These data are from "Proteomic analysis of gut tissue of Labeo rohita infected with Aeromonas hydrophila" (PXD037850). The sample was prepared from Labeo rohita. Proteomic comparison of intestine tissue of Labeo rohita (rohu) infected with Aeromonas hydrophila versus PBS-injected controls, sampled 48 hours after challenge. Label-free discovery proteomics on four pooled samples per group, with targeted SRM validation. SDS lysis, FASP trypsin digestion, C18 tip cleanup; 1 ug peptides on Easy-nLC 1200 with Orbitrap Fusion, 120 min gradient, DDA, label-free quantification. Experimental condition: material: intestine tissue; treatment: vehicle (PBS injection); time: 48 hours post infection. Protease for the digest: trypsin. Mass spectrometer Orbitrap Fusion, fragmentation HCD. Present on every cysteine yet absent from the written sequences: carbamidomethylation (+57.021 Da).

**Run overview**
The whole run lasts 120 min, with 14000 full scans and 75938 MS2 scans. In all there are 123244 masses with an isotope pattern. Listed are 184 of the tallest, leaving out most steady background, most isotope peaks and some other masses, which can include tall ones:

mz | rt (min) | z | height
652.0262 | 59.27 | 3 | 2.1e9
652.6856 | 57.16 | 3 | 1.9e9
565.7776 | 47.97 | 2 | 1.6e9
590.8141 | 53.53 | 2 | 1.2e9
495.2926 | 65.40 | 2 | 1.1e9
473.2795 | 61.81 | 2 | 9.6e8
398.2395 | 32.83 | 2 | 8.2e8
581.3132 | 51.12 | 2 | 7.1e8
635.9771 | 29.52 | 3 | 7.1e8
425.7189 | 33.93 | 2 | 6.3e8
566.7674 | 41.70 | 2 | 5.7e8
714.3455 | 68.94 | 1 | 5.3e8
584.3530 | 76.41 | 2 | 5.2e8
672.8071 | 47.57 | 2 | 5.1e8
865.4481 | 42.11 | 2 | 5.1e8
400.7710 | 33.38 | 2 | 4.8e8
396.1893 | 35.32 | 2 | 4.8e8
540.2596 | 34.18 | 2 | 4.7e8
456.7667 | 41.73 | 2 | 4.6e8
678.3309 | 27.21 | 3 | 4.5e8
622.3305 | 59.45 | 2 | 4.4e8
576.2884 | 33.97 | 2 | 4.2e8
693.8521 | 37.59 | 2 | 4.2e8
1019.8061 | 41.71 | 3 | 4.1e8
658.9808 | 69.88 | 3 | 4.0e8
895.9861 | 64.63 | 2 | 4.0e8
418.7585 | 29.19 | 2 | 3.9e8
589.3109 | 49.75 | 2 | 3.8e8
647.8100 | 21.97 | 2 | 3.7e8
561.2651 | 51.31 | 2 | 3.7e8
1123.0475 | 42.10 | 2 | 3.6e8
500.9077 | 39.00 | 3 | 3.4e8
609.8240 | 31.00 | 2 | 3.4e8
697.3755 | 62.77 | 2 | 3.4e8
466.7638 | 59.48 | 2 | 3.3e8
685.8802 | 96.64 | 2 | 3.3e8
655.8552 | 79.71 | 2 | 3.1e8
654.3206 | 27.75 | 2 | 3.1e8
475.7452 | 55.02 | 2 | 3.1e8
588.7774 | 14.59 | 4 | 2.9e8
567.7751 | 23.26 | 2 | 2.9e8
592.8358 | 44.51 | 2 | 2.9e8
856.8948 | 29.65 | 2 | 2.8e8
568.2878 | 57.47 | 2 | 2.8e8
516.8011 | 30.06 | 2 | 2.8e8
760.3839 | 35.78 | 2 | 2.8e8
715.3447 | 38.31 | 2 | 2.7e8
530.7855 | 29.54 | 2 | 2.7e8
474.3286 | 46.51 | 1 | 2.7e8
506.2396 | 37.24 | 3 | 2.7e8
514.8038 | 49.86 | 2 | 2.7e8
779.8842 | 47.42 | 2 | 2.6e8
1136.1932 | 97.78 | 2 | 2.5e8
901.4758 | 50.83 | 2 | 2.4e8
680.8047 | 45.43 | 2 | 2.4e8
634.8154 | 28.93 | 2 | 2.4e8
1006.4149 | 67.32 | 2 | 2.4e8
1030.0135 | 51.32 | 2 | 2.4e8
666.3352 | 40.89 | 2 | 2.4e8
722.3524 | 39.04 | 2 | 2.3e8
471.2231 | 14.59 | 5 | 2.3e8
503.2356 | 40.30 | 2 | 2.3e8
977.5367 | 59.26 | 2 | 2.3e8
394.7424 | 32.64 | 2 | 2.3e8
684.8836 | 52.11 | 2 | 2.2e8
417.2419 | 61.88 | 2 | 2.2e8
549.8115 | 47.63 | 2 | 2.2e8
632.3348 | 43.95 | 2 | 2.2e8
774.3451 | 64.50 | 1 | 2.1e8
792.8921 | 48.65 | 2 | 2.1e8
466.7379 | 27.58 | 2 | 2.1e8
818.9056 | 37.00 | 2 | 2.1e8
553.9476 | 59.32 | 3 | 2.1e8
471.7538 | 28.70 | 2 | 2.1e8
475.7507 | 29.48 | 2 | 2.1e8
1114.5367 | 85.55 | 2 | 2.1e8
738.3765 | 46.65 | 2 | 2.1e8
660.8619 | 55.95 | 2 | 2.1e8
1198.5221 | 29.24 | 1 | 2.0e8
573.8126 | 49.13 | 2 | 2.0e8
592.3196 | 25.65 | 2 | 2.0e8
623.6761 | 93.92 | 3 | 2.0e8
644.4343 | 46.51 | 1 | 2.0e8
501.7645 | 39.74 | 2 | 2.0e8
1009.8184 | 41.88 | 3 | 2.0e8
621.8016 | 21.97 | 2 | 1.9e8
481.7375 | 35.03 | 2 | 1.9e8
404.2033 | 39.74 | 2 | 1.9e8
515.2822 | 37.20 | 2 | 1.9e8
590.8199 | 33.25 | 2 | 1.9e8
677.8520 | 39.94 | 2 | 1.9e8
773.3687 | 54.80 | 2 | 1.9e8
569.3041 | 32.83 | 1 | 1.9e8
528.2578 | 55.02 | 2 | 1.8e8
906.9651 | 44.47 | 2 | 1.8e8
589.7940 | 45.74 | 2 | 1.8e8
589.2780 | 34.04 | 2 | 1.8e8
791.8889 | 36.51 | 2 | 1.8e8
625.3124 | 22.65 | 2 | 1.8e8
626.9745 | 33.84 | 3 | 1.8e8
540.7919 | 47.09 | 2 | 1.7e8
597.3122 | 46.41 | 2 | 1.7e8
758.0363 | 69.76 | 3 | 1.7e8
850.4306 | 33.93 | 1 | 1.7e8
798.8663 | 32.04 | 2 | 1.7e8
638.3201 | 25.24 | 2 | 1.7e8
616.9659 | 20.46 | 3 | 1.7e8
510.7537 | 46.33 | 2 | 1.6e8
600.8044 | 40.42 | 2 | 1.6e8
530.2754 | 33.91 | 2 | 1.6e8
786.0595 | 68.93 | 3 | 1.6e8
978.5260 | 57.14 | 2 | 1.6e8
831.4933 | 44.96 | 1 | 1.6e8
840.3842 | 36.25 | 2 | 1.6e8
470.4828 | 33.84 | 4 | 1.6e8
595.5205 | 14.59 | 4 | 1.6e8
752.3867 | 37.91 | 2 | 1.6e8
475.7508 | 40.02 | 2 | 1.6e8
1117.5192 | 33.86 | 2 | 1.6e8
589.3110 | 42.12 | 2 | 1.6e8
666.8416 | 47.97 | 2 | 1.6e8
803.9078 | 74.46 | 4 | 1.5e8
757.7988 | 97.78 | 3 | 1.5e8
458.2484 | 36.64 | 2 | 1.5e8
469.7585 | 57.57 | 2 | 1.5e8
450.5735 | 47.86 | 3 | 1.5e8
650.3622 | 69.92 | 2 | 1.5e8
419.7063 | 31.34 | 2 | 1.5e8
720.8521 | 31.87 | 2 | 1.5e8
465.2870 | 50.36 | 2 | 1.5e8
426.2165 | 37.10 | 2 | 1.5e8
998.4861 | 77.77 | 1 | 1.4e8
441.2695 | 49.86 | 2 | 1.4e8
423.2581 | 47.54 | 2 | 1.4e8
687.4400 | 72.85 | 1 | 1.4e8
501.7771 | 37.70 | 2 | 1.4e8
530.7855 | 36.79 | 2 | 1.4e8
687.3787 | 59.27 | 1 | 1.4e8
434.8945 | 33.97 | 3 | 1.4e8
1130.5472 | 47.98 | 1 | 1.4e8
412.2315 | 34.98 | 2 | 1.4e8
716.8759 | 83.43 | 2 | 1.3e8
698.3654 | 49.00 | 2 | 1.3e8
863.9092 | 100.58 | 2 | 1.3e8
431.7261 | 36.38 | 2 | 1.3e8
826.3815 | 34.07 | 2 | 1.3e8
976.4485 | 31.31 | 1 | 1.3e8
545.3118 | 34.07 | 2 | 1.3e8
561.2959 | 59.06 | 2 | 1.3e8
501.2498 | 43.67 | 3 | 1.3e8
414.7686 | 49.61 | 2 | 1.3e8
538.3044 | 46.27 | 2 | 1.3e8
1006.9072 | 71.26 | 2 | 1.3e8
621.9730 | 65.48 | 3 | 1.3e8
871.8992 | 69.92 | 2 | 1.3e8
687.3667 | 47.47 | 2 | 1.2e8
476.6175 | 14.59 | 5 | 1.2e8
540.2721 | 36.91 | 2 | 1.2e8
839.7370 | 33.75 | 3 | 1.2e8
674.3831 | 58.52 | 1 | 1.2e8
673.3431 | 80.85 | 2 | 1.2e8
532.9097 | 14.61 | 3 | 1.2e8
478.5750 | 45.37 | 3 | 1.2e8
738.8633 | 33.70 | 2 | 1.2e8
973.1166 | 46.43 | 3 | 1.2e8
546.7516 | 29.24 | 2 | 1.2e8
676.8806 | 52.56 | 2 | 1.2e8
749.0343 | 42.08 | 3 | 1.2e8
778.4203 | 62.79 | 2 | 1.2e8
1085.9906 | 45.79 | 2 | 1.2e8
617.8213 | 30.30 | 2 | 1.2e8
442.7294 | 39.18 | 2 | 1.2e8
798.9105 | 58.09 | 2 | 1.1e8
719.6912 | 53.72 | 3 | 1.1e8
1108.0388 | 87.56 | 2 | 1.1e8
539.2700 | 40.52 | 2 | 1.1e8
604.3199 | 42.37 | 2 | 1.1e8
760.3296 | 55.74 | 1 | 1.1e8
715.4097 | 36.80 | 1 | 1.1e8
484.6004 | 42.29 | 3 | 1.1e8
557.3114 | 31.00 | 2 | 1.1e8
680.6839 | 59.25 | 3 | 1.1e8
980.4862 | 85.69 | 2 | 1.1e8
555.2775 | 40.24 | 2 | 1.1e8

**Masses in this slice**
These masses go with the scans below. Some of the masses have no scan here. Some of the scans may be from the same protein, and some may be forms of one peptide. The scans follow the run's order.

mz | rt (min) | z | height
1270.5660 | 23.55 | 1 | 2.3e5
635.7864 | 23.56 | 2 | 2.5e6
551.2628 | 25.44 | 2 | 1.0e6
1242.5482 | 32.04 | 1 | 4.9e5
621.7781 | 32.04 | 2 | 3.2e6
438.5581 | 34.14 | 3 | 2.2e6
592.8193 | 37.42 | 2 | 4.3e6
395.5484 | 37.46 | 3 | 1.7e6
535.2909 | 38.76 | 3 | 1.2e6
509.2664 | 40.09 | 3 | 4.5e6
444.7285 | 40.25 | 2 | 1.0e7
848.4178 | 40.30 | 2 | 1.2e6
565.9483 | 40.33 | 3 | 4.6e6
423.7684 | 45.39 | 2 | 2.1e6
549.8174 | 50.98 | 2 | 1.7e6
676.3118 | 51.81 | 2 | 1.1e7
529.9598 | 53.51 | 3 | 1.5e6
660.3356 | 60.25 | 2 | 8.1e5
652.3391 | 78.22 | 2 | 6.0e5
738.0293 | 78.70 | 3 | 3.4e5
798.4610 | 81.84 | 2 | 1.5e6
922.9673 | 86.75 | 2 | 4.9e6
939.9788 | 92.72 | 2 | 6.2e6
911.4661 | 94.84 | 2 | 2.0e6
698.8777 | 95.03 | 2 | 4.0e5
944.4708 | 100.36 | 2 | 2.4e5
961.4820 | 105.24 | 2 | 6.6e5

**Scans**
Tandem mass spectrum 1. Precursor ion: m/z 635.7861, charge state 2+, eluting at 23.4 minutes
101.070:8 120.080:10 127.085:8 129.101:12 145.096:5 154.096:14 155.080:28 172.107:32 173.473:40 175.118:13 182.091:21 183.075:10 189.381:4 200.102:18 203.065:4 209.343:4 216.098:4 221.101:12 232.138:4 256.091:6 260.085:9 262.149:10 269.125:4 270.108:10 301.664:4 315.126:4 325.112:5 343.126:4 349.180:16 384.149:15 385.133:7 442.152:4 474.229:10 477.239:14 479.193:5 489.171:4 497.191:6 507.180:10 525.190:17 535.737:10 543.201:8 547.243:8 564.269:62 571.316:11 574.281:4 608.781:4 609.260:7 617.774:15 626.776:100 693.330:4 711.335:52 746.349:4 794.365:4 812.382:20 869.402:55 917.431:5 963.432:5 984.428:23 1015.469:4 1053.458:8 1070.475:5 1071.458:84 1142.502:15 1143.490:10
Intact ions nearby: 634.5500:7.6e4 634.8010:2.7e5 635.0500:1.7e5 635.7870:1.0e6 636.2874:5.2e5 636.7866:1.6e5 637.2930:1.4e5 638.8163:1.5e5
Peak assignments:
y1 175.118
y2 262.149
y3 349.180
y4 477.239
y5 564.269
y6 711.335
y7 812.382
y8 869.402
y9 984.428
y10 1071.458
y11 1142.502
b2 200.102
y5-NH3 547.243
y6-H2O 693.330
y7-H2O 794.365
y10-H2O 1053.458
b2-H2O 182.091
b2-NH3 183.075
b3-H2O 269.125
b3-NH3 270.108
b4-H2O 384.149
b4-NH3 385.133
b5-NH3 442.152
b6-NH3 543.201
a1 101.070
a2 172.107
p-H2O^2 626.776
SD internal 203.065
SQ internal 216.098
SDG internal 260.085
immonium F 120.080
Best hit: QASDGTFSQSSR (prob. 0.99)
Source protein: Putative tapasin (Tpsn) (ROHU_008823, A0A498M2R2)

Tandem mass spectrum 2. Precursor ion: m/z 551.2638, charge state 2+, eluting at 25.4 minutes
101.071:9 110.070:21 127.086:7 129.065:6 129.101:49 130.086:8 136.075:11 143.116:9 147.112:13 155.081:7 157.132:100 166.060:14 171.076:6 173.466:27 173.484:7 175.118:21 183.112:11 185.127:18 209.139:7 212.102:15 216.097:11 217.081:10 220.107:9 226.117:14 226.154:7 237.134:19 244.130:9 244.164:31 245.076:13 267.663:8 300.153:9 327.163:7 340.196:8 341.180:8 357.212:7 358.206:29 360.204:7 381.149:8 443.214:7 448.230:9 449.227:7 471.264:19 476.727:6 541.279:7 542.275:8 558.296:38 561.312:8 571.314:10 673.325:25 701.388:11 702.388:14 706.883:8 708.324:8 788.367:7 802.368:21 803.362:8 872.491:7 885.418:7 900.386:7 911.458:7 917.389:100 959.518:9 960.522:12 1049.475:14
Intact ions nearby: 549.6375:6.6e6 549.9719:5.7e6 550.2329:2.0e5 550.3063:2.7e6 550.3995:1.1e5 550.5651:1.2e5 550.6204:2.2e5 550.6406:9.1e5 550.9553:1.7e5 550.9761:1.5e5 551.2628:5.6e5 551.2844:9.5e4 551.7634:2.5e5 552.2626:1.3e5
Peak assignments:
y1 175.118
y4 471.264
y5 558.296
y6 673.325
y7 802.368
y8 917.389
b2 185.127
b3 300.153
a2 157.132
immonium Q 101.071
Best hit: AIDEDSPAQR (prob. 0.99)
Source protein: Xylosyltransferase 2 (ROHU_012278, A0A498LEN5)

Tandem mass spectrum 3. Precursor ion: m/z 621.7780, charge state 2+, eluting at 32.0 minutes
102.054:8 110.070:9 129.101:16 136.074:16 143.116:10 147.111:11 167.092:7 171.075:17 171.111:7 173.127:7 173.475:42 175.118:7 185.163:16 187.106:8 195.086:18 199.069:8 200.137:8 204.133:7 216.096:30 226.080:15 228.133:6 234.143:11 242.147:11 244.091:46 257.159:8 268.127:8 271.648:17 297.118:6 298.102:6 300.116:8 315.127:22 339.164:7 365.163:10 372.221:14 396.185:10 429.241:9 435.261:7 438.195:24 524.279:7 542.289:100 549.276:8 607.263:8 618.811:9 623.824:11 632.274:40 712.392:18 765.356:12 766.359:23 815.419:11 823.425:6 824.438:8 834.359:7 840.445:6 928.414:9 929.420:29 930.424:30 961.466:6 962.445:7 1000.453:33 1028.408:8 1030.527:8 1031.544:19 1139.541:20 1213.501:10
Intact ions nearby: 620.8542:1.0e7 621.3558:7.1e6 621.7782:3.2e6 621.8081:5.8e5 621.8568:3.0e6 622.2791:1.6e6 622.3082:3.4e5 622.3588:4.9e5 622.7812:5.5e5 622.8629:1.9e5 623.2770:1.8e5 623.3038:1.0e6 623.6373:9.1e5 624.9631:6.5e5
Peak assignments:
y1 147.111
y2 234.143
y7 765.356
y8 928.414
b2 244.091
b3 315.127
y1-H2O 129.101
b2-H2O 226.080
b3-H2O 297.118
b3-NH3 298.102
a2 216.096
immonium E 102.054
immonium Y 136.074
Best hit: NEAYSEDSISK (prob. 0.99)
Source protein: a variant or close relative of Putative tapasin (Tpsn) (ROHU_008823, A0A498M2R2)

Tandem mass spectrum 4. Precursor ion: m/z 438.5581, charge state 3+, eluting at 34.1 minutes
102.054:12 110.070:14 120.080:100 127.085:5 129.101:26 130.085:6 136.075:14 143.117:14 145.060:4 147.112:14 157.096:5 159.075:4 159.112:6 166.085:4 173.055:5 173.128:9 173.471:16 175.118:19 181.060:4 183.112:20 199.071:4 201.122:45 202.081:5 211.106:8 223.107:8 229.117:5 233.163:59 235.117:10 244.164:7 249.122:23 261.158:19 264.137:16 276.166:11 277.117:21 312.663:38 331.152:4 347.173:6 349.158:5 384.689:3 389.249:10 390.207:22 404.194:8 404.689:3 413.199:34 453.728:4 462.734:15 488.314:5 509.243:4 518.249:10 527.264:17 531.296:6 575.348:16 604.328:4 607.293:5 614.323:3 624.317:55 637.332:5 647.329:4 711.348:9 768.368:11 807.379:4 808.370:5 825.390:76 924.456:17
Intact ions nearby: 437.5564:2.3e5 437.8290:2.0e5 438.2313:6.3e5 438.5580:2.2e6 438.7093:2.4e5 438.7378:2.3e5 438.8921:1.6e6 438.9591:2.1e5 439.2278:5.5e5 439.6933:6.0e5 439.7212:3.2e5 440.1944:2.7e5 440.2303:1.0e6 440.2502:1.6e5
Peak assignments:
y1 175.118
y2 276.166
y4 527.264
y4^2 264.137
y5 624.317
y5^2 312.663
y6 711.348
y7 768.368
y7^2 384.689
y8 825.390
y8^2 413.199
b2 261.158
b9 924.456
b9^2 462.734
y5-NH3 607.293
y6-H2O^2 347.173
y8-H2O 807.379
y8-NH3 808.370
y8-H2O^2 404.194
y8-NH3^2 404.689
y10-H2O^2 518.249
b9-H2O^2 453.728
a2 233.163
VG-CO internal 129.101
GS internal 145.060
VG internal 157.096
EV-CO internal 201.122
GGS internal 202.081
EV-H2O internal 211.106
EV internal 229.117
PH internal 235.117
FE-CO internal 249.122
FE internal 277.117
PHN internal 349.158
immonium E 102.054
immonium H 110.070
immonium F 120.080
Best hit: LFEVGGSPHNTR (prob. 0.99)
Source protein: Serine/threonine-protein phosphatase (ROHU_025449, A0A498MIF8)

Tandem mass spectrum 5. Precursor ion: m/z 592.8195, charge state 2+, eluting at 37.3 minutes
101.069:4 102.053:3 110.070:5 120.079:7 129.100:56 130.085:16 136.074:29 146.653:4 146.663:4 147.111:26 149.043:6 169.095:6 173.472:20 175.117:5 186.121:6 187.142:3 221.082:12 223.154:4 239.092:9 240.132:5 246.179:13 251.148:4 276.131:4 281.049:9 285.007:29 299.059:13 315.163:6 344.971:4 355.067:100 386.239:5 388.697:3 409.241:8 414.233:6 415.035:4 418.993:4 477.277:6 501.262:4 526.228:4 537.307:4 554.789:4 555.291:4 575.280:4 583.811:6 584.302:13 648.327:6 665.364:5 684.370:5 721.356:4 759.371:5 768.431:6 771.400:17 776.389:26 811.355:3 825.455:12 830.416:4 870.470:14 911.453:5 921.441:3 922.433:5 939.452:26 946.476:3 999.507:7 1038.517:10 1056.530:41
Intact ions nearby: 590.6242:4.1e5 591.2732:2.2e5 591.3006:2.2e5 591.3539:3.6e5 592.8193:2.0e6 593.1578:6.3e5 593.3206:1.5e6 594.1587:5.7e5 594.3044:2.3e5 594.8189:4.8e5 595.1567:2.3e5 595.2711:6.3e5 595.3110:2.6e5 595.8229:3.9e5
Peak assignments:
y1 147.111
y2 246.179
y3 409.241
y4 537.307
y5 684.370
y6 771.400
y7 870.470
y8 999.507
y9 1056.530
b2 186.121
b3 315.163
b4 414.233
b5 501.262
b6 648.327
b7 776.389
b7^2 388.697
b8 939.452
b9 1038.517
y1-H2O 129.100
y1-NH3 130.085
b2-NH3 169.095
b7-NH3 759.371
b8-H2O 921.441
b8-NH3 922.433
a4 386.239
a8 911.453
p-H2O^2 583.811
p-NH3^2 584.302
FQ internal 276.131
SFQY internal 526.228
immonium Q 101.069
immonium E 102.053
immonium F 120.079
immonium Y 136.074
Best hit: KGEVSFQYVK (prob. 0.99)
Source protein: Glucosamine-6-phosphate isomerase (ROHU_014421, A0A498NSS4)

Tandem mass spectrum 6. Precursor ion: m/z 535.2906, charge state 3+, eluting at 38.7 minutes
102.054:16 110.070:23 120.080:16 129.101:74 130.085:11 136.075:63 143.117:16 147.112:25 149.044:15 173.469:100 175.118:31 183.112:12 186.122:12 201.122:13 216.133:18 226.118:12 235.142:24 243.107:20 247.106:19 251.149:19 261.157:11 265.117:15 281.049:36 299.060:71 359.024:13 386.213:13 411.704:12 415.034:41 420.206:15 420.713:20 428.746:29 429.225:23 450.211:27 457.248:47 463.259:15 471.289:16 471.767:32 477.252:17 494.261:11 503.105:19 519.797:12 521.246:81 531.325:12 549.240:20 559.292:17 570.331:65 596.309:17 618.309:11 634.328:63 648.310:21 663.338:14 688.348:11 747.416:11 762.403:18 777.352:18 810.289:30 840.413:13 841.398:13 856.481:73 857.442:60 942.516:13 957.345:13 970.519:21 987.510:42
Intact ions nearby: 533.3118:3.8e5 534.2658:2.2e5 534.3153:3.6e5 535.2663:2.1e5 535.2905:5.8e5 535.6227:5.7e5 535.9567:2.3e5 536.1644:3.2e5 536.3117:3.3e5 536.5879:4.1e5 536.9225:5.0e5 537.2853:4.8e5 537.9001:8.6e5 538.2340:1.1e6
Peak assignments:
y1 175.118
y3 450.211
y4 521.246
y5 634.328
y6 747.416
b7 857.442
b7^2 429.225
b8 970.519
y3-CH4SO 386.213
y4-CH4SO 457.248
y5-CH4SO 570.331
b7-NH3 840.413
b7-NH3^2 420.713
b8-NH3^2 477.252
immonium E 102.054
Best hit: KREELSNILAQM[Oxidation]R (prob. 0.90)
Source protein: 60S ribosomal protein L36 (ROHU_007020, A0A498P165)

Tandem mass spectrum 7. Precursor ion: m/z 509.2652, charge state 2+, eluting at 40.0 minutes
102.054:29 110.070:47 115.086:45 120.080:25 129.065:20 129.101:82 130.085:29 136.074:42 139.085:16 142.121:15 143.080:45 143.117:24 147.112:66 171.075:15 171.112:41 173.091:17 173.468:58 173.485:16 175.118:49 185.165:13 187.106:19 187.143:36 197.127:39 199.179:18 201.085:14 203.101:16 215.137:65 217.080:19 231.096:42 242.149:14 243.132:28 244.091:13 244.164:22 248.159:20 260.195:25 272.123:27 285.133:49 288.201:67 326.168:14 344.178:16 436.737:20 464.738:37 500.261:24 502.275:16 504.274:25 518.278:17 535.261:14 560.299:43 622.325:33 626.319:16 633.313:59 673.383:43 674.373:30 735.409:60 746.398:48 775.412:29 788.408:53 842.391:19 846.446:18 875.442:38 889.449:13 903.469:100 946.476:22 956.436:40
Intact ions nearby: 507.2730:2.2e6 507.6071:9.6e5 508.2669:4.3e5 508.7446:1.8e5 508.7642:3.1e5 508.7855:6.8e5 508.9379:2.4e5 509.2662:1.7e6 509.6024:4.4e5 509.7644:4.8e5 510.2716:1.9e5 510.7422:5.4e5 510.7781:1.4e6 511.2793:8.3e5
Peak assignments:
y1 147.112
y2 260.195
y5 560.299
y6 673.383
y7 788.408
y8 889.449
y9 946.476
b2 129.065
y1-H2O 129.101
y1-NH3 130.085
y9-H2O^2 464.738
Best hit: AGTDIDNALK (prob. 0.98)
Source protein: Mannitol-specific phosphotransferase enzyme IIA component (H4Q32_002766, A0ABQ8MNW6)
Probably co-isolated: AAELETDIR [z=2] - b2 143.080, y1 175.118, b3 272.123, y2 288.201, y4 504.274, y5 633.313, y6 746.398, y7 875.442

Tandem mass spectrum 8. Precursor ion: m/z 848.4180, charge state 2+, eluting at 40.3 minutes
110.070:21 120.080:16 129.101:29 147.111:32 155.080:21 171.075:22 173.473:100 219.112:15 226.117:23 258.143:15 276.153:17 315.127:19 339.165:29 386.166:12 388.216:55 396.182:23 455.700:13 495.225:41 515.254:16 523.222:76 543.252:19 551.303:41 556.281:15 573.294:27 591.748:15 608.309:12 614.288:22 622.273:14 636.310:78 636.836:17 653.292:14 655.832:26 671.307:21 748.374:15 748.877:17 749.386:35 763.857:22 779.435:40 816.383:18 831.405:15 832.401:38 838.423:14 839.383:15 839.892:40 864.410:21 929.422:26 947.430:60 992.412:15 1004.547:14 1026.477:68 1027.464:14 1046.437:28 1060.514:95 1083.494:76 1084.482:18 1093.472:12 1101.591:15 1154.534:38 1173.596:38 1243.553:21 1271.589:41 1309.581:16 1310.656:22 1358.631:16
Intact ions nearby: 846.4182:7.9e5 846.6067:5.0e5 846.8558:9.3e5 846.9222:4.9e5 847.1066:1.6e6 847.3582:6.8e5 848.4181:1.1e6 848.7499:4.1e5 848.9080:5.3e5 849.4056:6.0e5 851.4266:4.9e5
Peak assignments:
y1 147.111
y2 276.153
y8 832.401
y9 947.430
y10 1060.514
y11 1173.596
y12 1310.656
y12^2 655.832
y14^2 748.374
b3 315.127
b4 386.166
b5 523.222
b6 636.310
b7 749.386
b8 864.410
y1-H2O 129.101
y2-H2O 258.143
y9-H2O 929.422
a5 495.225
a6 608.309
p-NH3^2 839.892
immonium H 110.070
y14^2+i 748.877
Best hit: AENAHILN[Deamidated]GNASNLEK (prob. 0.99)
Source protein: Glucosamine-6-phosphate isomerase (ROHU_014421, A0A498NSS4)

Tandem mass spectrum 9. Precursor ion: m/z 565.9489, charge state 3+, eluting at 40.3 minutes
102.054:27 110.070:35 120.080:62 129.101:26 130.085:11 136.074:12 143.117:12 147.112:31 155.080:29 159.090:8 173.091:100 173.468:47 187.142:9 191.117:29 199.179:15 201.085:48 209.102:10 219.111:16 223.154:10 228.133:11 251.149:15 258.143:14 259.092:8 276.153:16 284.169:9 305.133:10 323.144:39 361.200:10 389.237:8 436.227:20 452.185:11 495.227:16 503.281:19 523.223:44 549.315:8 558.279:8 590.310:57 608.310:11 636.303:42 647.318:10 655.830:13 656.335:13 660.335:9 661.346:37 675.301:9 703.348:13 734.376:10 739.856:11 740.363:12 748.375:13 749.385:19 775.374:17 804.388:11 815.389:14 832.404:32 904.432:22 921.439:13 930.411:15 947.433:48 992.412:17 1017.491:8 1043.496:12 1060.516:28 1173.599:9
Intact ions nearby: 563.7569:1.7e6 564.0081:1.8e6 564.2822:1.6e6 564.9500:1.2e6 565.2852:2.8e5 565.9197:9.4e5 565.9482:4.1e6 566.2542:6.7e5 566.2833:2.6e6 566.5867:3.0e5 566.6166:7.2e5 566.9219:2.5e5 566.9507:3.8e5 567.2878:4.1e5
Same neutral mass as scan 8, at another charge and at about the same time. The peaks in common include that scan's y1, y2, y8, y9, y10, y11, y12^2 and y14^2.
Peak assignments:
y1 147.112
y2 276.153
y3 389.237
y4 503.281
y5 590.310
y6 661.346
y7 775.374
y8 832.404
y9 947.433
y10 1060.516
y11 1173.599
y12^2 655.830
y14^2 748.375
b2 201.085
b5 523.223
b6 636.303
b7 749.385
b9 921.439
y1-H2O 129.101
y1-NH3 130.085
y2-H2O 258.143
y8-NH3 815.389
y9-NH3 930.411
y10-NH3 1043.496
y12-NH3^2 647.318
y14-NH3^2 739.856
y15-NH3^2 804.388
a2 173.091
a5 495.227
a6 608.310
AH internal 209.102
HI-CO internal 223.154
NL internal 228.133
HI internal 251.149
NAH internal 323.144
NAHI internal 436.227
ENAH internal 452.185
immonium E 102.054
immonium H 110.070
y12^2+i 656.335
y14-NH3^2+i 740.363
Best hit: AENAHILN[Deamidated]GNASNLEK (prob. 0.98)
Source protein: Glucosamine-6-phosphate isomerase (ROHU_014421, A0A498NSS4)

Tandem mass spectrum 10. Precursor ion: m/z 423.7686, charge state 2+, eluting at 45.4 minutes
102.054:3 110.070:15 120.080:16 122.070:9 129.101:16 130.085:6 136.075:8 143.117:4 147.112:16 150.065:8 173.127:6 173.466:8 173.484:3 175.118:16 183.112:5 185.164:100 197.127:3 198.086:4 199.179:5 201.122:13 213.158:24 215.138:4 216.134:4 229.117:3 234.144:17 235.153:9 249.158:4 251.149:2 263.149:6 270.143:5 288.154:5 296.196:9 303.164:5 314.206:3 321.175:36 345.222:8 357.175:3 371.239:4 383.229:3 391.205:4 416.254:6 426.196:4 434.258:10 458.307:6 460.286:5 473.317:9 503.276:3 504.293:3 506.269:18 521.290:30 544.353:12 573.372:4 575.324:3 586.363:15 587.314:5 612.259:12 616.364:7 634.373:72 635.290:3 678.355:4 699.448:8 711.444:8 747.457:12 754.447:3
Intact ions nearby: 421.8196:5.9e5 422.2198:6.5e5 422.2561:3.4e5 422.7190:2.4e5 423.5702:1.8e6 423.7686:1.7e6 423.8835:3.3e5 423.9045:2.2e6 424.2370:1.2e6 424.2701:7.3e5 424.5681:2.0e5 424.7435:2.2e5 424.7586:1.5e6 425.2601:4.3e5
Peak assignments:
y1 147.112
y2 234.144
y3 321.175
y4 434.258
y5 521.290
y6 634.373
y7 747.457
b2 213.158
y1-H2O 129.101
y1-NH3 130.085
y2-H2O 216.134
y3-H2O 303.164
y5-H2O 503.276
y6-H2O 616.364
a2 185.164
LS-CO internal 173.127
LS-H2O internal 183.112
LS internal 201.122
SIS-H2O internal 270.143
SIS internal 288.154
ILS-H2O internal 296.196
ILS internal 314.206
Best hit: VILSISSK (prob. 0.99)
Source protein: Putative tapasin (Tpsn) (ROHU_008823, A0A498M2R2)

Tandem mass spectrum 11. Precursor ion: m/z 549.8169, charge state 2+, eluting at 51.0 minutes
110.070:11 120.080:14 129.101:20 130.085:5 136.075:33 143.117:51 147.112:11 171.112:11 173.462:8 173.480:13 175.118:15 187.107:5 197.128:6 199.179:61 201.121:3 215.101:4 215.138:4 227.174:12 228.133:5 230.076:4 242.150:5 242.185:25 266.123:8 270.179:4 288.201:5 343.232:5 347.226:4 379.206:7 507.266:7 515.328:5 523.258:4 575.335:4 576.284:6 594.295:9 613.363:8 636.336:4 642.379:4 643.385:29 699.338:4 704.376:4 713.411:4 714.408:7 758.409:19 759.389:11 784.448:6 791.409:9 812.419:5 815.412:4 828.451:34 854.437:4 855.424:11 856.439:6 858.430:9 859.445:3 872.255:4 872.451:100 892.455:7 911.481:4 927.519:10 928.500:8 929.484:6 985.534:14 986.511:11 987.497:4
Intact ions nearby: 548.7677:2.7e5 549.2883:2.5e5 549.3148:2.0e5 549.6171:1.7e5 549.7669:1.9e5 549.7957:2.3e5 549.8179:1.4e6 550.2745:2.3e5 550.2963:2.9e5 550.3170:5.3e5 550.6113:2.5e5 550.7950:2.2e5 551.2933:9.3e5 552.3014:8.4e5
Peak assignments:
y1 175.118
y2 288.201
y4 515.328
y6 643.385
y7 758.409
y8 872.451
y9 985.534
b2 227.174
y8-H2O 854.437
y8-NH3 855.424
a2 199.179
Best hit: IINDGANILR (prob. 0.99)
Source protein: Serine/threonine-protein phosphatase (ROHU_025449, A0A498MIF8)

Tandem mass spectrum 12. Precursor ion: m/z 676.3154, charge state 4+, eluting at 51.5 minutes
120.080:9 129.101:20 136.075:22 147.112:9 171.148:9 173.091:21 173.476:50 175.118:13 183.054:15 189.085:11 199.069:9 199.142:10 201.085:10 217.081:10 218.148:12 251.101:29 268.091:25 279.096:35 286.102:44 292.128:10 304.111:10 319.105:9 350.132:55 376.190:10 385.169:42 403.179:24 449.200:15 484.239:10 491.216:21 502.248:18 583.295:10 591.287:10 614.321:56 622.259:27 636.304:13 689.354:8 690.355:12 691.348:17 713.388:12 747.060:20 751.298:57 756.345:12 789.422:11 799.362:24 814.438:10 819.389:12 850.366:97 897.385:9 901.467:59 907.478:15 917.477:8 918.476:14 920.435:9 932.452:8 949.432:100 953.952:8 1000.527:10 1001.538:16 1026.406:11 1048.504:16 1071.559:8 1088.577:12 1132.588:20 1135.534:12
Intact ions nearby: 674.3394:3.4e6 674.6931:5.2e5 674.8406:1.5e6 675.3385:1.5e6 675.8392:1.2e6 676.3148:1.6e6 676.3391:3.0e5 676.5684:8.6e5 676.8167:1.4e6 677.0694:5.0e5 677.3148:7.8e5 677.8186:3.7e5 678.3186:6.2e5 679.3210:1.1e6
Relative to scan 9, the neutral mass is about 1006.41 Da heavier. Recurring here: that scan's b2, b6 and y1.
Peak assignments:
y1 147.112
y2 218.148
y7 897.385
y7^2 449.200
y8 1026.406
y13^2 799.362
b2 201.085
b6 636.304
b9 920.435
y1-H2O 129.101
y5-H2O 591.287
a2 173.091
immonium F 120.080
Best hit: AENAHILNGNASNLEKECQDFEAK (prob. 0.90)
Source protein: Glucosamine-6-phosphate isomerase (ROHU_014421, A0A498NSS4)

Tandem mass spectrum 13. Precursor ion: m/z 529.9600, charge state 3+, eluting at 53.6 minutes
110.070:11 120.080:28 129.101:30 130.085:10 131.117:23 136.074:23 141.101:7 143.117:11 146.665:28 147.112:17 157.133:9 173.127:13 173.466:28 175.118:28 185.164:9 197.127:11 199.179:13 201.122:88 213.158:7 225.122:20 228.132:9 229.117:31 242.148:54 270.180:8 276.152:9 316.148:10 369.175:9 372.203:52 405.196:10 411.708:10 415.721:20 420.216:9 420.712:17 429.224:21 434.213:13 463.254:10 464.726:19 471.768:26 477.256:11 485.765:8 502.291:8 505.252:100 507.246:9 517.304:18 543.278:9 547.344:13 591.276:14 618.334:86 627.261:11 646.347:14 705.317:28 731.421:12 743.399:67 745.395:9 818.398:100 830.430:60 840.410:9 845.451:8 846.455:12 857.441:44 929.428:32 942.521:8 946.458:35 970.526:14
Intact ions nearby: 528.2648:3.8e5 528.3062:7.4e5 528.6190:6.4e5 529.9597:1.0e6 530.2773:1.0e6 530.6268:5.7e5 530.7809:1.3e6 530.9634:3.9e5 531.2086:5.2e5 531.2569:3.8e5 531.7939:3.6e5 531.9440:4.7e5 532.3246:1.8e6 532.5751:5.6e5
Against scan 6, this peptide measures about 15.99 Da lighter. Recurring here: scan 6's b7, b7^2, b8 and y1. Shifted by that mass: scan 6's y3 to 434.213, y4 to 505.252, y5 to 618.334, y6 to 731.421.
Peak assignments:
y1 175.118
y3 434.213
y4 505.252
y5 618.334
y6 731.421
b6 743.399
b6^2 372.203
b7 857.441
b7^2 429.224
b8 970.526
b8^2 485.765
b7-NH3 840.410
b7-H2O^2 420.216
b7-NH3^2 420.712
b8-NH3^2 477.256
Best hit: KREELSNILAQMR (prob. 0.99)
Source protein: 60S ribosomal protein L36 (ROHU_007020, A0A498P165)

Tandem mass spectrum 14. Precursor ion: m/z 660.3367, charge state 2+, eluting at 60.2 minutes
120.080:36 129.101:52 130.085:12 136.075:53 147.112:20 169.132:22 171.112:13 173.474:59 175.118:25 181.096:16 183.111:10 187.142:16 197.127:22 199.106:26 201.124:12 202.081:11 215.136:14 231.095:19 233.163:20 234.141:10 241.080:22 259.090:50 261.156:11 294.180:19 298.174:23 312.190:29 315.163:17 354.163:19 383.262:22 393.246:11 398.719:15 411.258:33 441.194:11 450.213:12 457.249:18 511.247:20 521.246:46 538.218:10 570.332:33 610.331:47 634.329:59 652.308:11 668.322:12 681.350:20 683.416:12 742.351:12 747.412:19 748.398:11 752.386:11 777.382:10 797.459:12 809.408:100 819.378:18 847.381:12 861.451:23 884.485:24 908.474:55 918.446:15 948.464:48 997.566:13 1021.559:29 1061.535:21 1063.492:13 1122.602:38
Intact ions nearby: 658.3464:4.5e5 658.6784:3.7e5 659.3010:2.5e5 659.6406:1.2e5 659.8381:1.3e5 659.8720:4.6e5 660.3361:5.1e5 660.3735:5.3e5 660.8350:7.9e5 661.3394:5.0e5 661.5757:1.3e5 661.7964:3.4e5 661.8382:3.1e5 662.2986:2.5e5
Against scan 6, the neutral mass is about 284.19 Da lighter. Recurring here: that scan's y1, y3, y4, y5 and y6.
Peak assignments:
y1 175.118
y3 450.213
y4 521.246
y5 634.329
y6 747.412
y7 861.451
b2 259.090
y4-CH4SO 457.249
y5-CH4SO 570.332
y6-CH4SO 683.416
y7-CH4SO 797.459
y8-CH4SO 884.485
y9-CH4SO 997.566
b2-H2O 241.080
b3-H2O 354.163
b4-H2O 441.194
b6-H2O 668.322
a2 231.095
LSN internal 315.163
Best hit: EELSNILAQM[Oxidation]R (prob. 0.99)
Source protein: 60S ribosomal protein L36 (ROHU_007020, A0A498P165)

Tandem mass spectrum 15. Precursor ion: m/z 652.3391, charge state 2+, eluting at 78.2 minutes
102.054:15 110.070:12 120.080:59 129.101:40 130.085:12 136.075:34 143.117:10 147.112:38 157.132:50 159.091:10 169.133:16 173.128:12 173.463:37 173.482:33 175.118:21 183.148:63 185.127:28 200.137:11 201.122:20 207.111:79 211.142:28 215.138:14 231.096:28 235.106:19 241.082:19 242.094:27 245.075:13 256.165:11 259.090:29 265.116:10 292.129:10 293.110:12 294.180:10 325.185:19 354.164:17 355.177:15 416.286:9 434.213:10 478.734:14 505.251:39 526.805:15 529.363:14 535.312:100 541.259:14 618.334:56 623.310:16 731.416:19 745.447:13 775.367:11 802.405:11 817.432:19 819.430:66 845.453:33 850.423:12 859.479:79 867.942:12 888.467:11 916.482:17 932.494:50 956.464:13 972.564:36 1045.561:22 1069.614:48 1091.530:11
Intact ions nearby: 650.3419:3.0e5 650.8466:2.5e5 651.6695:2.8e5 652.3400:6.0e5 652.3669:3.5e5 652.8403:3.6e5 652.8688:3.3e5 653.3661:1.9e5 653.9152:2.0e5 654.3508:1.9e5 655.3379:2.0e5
Compared with scan 14, this peptide measures about 16.00 Da lighter. Recurring here: scan 14's b2 and y1. Moved by the same mass: that scan's y3 to 434.213, y4 to 505.251, y5 to 618.334, y6 to 731.416, y7 to 845.453.
Peak assignments:
y1 175.118
y3 434.213
y4 505.251
y5 618.334
y6 731.416
y7 845.453
y8 932.494
y9 1045.561
b2 259.090
b2-H2O 241.082
b3-H2O 354.164
a1 102.054
a2 231.096
Best hit: EELSNILAQMR (prob. 0.99)
Source protein: 60S ribosomal protein L36 (ROHU_007020, A0A498P165)
Probably co-isolated: SFPLNTDLGVLK [z=2] - y1 147.112, b2 235.106, y4 416.286, y5 529.363, y8 859.479, y9 972.564, y10 1069.614

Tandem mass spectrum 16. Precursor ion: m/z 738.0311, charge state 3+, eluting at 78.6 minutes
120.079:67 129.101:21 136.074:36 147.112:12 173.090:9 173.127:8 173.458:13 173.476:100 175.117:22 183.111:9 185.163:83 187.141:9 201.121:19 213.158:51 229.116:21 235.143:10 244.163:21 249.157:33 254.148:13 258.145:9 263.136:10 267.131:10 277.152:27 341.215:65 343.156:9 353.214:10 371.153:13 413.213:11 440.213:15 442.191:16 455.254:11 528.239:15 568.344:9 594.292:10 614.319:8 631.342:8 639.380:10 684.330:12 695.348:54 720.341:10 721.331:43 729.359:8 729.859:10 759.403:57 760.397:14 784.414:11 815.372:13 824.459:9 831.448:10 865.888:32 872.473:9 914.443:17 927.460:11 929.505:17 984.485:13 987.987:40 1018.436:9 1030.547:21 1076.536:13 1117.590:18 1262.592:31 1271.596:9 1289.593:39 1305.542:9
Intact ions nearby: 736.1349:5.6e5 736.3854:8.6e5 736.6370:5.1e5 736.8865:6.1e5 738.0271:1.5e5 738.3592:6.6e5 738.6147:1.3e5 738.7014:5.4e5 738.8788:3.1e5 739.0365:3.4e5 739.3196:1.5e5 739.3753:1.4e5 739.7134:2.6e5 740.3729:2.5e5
Peak assignments:
y1 147.112
y2 244.163
y3 341.215
y4 455.254
y5 568.344
y6 639.380
y8 824.459
y9 984.485
y14^2 729.359
b2 277.152
b3 440.213
y1-H2O 129.101
y12-H2O 1271.596
y14-H2O^2 720.341
a2 249.157
immonium F 120.079
immonium Y 136.074
y14^2+i 729.859
Best hit: IYYVTDPAGTFCNAALNPPK (prob. 0.99)
Source protein: Putative tapasin (Tpsn) (ROHU_008823, A0A498M2R2)

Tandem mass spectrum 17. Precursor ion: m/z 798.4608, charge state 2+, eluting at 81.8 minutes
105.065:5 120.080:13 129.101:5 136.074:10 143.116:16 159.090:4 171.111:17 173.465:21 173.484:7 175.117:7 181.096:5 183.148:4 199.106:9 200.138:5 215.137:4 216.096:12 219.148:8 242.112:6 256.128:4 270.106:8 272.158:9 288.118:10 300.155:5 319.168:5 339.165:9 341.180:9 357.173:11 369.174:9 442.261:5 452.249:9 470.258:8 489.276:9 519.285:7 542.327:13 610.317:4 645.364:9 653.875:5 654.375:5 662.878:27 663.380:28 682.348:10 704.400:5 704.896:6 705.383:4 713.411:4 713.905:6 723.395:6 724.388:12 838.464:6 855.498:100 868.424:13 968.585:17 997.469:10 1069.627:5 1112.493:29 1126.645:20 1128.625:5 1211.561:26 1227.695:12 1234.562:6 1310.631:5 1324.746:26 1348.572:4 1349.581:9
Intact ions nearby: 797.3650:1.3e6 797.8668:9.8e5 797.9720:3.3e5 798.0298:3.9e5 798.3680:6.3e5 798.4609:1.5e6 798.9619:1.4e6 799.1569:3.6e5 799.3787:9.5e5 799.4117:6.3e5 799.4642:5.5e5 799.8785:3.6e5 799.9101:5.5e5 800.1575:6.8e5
Peak assignments:
y1 175.117
y5 489.276
y7 645.364
y9 855.498
y10 968.585
y11 1069.627
y12 1126.645
y13 1227.695
y14 1324.746
y14^2 662.878
b2 171.111
b3 272.158
b5 470.258
b9 838.464
y14-H2O^2 653.875
y15-H2O^2 704.400
b5-H2O 452.249
b7-H2O 610.317
b8-H2O 723.395
a2 143.116
a5 442.261
TP-H2O internal 181.096
TP internal 199.106
LT internal 215.137
PTG internal 256.128
TPT internal 300.155
TPTG internal 357.173
y14-H2O^2+i 654.375
y14^2+i 663.380
y15-H2O^2+i 704.896
Best hit: GLTPTGTLPLGVLSGGR (prob. 0.99)
Source protein: Serine/threonine-protein phosphatase (ROHU_025449, A0A498MIF8)
Probably co-isolated: EGTVVDEWYSLSGR [z=2] - b3 288.118, y3 319.168, y5 519.285, y6 682.348, y7 868.424, y8 997.469, y9 1112.493, y10 1211.561, y11 1310.631

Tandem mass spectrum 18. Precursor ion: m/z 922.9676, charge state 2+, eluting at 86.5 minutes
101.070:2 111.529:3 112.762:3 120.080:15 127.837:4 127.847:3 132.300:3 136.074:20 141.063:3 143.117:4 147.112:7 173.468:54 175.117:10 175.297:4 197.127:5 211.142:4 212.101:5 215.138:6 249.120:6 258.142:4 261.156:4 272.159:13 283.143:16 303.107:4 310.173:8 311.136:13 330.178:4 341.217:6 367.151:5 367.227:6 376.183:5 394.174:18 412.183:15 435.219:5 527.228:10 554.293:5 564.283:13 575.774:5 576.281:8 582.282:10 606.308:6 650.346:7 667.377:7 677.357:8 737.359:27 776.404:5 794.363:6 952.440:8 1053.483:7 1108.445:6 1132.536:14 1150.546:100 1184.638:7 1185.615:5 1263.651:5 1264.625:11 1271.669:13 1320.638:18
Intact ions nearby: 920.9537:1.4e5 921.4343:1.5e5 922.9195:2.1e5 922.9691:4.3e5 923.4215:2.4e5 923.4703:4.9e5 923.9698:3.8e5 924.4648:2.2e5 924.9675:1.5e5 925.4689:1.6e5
Peak assignments:
y1 147.112
y2 310.173
y4 527.228
y6 737.359
y9 952.440
y10 1053.483
y11 1150.546
y11^2 575.774
y12 1263.651
y13 1320.638
b2 311.136
b3 412.183
b5 582.282
y11-H2O 1132.536
b3-H2O 394.174
b5-H2O 564.283
b6-H2O 677.357
a2 283.143
a5 554.293
TL-H2O internal 197.127
LP internal 211.142
TL internal 215.138
FT internal 249.120
TLG internal 272.159
immonium F 120.080
immonium Y 136.074
Best hit: YFTLGLPTGGTPLGCYK (prob. 0.99)
Source protein: Glucosamine-6-phosphate isomerase (ROHU_014421, A0A498NSS4)

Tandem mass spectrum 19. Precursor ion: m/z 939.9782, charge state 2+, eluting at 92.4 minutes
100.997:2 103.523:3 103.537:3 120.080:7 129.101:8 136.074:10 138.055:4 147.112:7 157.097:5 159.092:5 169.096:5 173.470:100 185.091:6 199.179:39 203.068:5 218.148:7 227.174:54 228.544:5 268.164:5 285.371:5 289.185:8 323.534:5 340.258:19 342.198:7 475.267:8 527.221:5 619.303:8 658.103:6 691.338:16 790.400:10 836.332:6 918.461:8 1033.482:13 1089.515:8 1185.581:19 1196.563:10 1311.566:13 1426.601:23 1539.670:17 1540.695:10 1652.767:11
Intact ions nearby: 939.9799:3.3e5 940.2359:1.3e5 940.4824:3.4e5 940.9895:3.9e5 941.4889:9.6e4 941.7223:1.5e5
Peak assignments:
y1 147.112
y2 218.148
y3 289.185
y4 475.267
y6 691.338
y7 790.400
y8 918.461
y9 1033.482
y10 1196.563
y11 1311.566
y12 1426.601
y13 1539.670
y14 1652.767
b2 227.174
b3 340.258
y1-H2O 129.101
a2 199.179
ILD internal 342.198
immonium Y 136.074
immonium W 159.092
Best hit: LIILDDYDQVSEWAAK (prob. 0.99)
Source protein: Glucosamine-6-phosphate isomerase (ROHU_014421, A0A498NSS4)

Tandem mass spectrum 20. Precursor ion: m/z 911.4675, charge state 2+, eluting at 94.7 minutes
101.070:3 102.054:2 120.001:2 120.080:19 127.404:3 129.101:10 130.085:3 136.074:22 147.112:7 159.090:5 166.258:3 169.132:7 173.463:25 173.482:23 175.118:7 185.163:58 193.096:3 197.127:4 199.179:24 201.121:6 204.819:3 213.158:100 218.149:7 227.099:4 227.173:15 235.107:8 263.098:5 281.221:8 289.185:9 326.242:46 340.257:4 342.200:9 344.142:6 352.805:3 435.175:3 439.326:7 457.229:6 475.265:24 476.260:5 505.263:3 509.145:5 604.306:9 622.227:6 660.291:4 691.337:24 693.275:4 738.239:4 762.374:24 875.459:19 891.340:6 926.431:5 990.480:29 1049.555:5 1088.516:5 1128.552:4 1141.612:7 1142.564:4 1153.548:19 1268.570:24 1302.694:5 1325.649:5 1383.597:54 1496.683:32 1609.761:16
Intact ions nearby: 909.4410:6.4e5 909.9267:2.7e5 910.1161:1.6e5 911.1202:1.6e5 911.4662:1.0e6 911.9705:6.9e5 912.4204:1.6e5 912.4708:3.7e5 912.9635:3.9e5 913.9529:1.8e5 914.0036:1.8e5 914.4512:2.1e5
Peak assignments:
y1 147.112
y2 218.149
y3 289.185
y4 475.265
y5 604.306
y6 691.337
y7 762.374
y8 875.459
y9 990.480
y10 1153.548
y11 1268.570
y12 1383.597
y13 1496.683
y14 1609.761
b2 213.158
b3 326.242
b4 439.326
y1-H2O 129.101
y1-NH3 130.085
y2-NH3 201.121
a2 185.163
IL-CO internal 199.179
IL internal 227.173
ILD internal 342.200
LDD internal 344.142
ILDD internal 457.229
DDYD internal 509.145
immonium E 102.054
immonium Y 136.074
immonium W 159.090
Best hit: LVILDDYDLASEWAAK (prob. 0.99)
Source protein: a variant or close relative of Glucosamine-6-phosphate isomerase (ROHU_014421, A0A498NSS4)

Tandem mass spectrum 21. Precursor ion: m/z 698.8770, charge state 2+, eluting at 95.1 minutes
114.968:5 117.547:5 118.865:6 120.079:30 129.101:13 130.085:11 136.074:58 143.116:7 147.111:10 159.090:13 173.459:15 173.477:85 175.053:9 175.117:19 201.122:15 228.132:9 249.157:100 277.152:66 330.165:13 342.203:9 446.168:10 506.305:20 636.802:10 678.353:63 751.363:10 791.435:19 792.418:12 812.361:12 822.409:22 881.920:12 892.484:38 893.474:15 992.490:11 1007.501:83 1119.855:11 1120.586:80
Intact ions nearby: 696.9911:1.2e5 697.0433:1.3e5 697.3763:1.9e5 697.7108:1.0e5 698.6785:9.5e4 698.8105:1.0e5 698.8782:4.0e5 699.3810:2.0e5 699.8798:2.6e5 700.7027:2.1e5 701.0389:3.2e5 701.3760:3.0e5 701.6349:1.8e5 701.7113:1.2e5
Peak assignments:
y1 175.117
y4 506.305
y6 678.353
y7 791.435
y8 892.484
y9 1007.501
y10 1120.586
b2 277.152
a2 249.157
IDT internal 330.165
immonium F 120.079
immonium Y 136.074
Best hit: YLIDTLGDFIAR (prob. 0.99)
Source protein: Uncharacterized protein (H4Q32_011777, A0ABQ8MKQ3)

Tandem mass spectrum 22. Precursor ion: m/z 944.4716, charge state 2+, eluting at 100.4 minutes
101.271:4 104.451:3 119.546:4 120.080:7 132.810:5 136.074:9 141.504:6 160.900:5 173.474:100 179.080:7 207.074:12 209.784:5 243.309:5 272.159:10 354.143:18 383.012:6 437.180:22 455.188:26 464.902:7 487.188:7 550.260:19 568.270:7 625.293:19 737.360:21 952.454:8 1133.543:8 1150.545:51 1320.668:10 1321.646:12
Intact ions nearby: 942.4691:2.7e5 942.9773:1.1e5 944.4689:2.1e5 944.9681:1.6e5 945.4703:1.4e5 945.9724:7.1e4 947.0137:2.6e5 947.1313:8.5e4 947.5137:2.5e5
Compared with scan 18, the neutral mass is about 43.01 Da heavier. Shared peaks include that scan's y6, y9 and y11. Moved by the same mass: that scan's b2 to 354.143, b3 to 455.188, b5 to 625.293.
Peak assignments:
y6 737.360
y9 952.454
y11 1150.545
y13 1320.668
b1 207.074
b2 354.143
b3 455.188
b4 568.270
b5 625.293
b3-H2O 437.180
b4-H2O 550.260
b11-H2O 1133.543
a1 179.080
TLG internal 272.159
immonium F 120.080
immonium Y 136.074
Best hit: [Carbamyl]-YFTLGLPTGGTPLGCYK (prob. 0.90)
Source protein: Glucosamine-6-phosphate isomerase (ROHU_014421, A0A498NSS4)

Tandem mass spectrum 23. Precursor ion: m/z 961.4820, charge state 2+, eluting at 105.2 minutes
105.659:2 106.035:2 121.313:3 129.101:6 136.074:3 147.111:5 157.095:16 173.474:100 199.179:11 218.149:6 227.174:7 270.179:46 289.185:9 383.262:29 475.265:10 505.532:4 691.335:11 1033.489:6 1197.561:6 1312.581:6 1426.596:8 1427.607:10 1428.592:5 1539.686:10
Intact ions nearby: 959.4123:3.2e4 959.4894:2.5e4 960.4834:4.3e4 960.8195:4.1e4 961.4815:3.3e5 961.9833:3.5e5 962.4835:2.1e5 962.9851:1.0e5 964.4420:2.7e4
Compared with scan 19, this peptide measures about 43.01 Da heavier. Recurring here: that scan's y1, y2, y3, y4, y6, y9, y12 and y13. Moved by the same mass: scan 19's b2 to 270.179, b3 to 383.262.
Peak assignments:
y1 147.111
y2 218.149
y3 289.185
y4 475.265
y6 691.335
y9 1033.489
y12 1426.596
y13 1539.686
b1 157.095
b2 270.179
b3 383.262
a1 129.101
II-CO internal 199.179
II internal 227.174
immonium Y 136.074
y12+i 1427.607
Best hit: [Carbamyl]-LIILDDYDQVSEWAAK (prob. 0.90)
Source protein: Glucosamine-6-phosphate isomerase (ROHU_014421, A0A498NSS4)

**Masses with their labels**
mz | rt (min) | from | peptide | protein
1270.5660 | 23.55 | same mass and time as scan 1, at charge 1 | QASDGTFSQSSR | Putative tapasin (Tpsn) (A0A498M2R2)
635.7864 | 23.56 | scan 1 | QASDGTFSQSSR | Putative tapasin (Tpsn) (A0A498M2R2)
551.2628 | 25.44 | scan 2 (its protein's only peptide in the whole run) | AIDEDSPAQR | Xylosyltransferase 2 (A0A498LEN5) (rests on one peptide)
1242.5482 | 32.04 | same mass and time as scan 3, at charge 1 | NEAYSEDSISK | a variant or close relative of Putative tapasin (Tpsn) (A0A498M2R2)
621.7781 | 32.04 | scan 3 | NEAYSEDSISK | a variant or close relative of Putative tapasin (Tpsn) (A0A498M2R2)
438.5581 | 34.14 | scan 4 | LFEVGGSPHNTR | Serine/threonine-protein phosphatase (A0A498MIF8)
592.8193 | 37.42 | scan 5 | KGEVSFQYVK | Glucosamine-6-phosphate isomerase (A0A498NSS4)
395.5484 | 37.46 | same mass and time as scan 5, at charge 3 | KGEVSFQYVK | Glucosamine-6-phosphate isomerase (A0A498NSS4)
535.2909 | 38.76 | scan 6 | KREELSNILAQM[Oxidation]R | 60S ribosomal protein L36 (A0A498P165)
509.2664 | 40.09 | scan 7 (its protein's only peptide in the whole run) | AGTDIDNALK | Mannitol-specific phosphotransferase enzyme IIA component (A0ABQ8MNW6) (rests on one peptide)
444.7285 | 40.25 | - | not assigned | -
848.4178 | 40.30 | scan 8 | AENAHILN[Deamidated]GNASNLEK | Glucosamine-6-phosphate isomerase (A0A498NSS4)
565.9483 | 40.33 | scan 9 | AENAHILN[Deamidated]GNASNLEK | Glucosamine-6-phosphate isomerase (A0A498NSS4)
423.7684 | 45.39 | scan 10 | VILSISSK | Putative tapasin (Tpsn) (A0A498M2R2)
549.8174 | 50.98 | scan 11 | IINDGANILR | Serine/threonine-protein phosphatase (A0A498MIF8)
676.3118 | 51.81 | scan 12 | AENAHILNGNASNLEKECQDFEAK | Glucosamine-6-phosphate isomerase (A0A498NSS4)
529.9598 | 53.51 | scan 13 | KREELSNILAQMR | 60S ribosomal protein L36 (A0A498P165)
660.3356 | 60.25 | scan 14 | EELSNILAQM[Oxidation]R | 60S ribosomal protein L36 (A0A498P165)
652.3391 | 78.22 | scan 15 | EELSNILAQMR | 60S ribosomal protein L36 (A0A498P165)
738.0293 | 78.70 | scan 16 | IYYVTDPAGTFCNAALNPPK | Putative tapasin (Tpsn) (A0A498M2R2)
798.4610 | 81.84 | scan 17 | GLTPTGTLPLGVLSGGR | Serine/threonine-protein phosphatase (A0A498MIF8)
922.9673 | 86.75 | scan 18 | YFTLGLPTGGTPLGCYK | Glucosamine-6-phosphate isomerase (A0A498NSS4)
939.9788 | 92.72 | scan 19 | LIILDDYDQVSEWAAK | Glucosamine-6-phosphate isomerase (A0A498NSS4)
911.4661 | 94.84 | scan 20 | LVILDDYDLASEWAAK | a variant or close relative of Glucosamine-6-phosphate isomerase (A0A498NSS4)
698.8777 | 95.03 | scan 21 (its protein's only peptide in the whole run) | YLIDTLGDFIAR | Uncharacterized protein (A0ABQ8MKQ3) (rests on one peptide)
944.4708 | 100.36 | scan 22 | [Carbamyl]-YFTLGLPTGGTPLGCYK | Glucosamine-6-phosphate isomerase (A0A498NSS4)
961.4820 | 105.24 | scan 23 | [Carbamyl]-LIILDDYDQVSEWAAK | Glucosamine-6-phosphate isomerase (A0A498NSS4)

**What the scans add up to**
- Scans 1, 3, 10 and 16: 4 peptides of Putative tapasin (Tpsn) (ROHU_008823, A0A498M2R2) or of its close relatives.
- Scans 4, 11 and 17: 3 peptides of Serine/threonine-protein phosphatase (ROHU_025449, A0A498MIF8). These scans cover residues 61-70, 98-109 and 423-439 of its 502 residues.
- Scans 5, 8, 9, 12, 18, 19, 20, 22 and 23: 6 peptides of Glucosamine-6-phosphate isomerase (ROHU_014421, A0A498NSS4) or of its close relatives.
- Scans 6, 13, 14 and 15: 2 peptides of 60S ribosomal protein L36 (ROHU_007020, A0A498P165). These scans cover residues 86-98 of its 105 residues.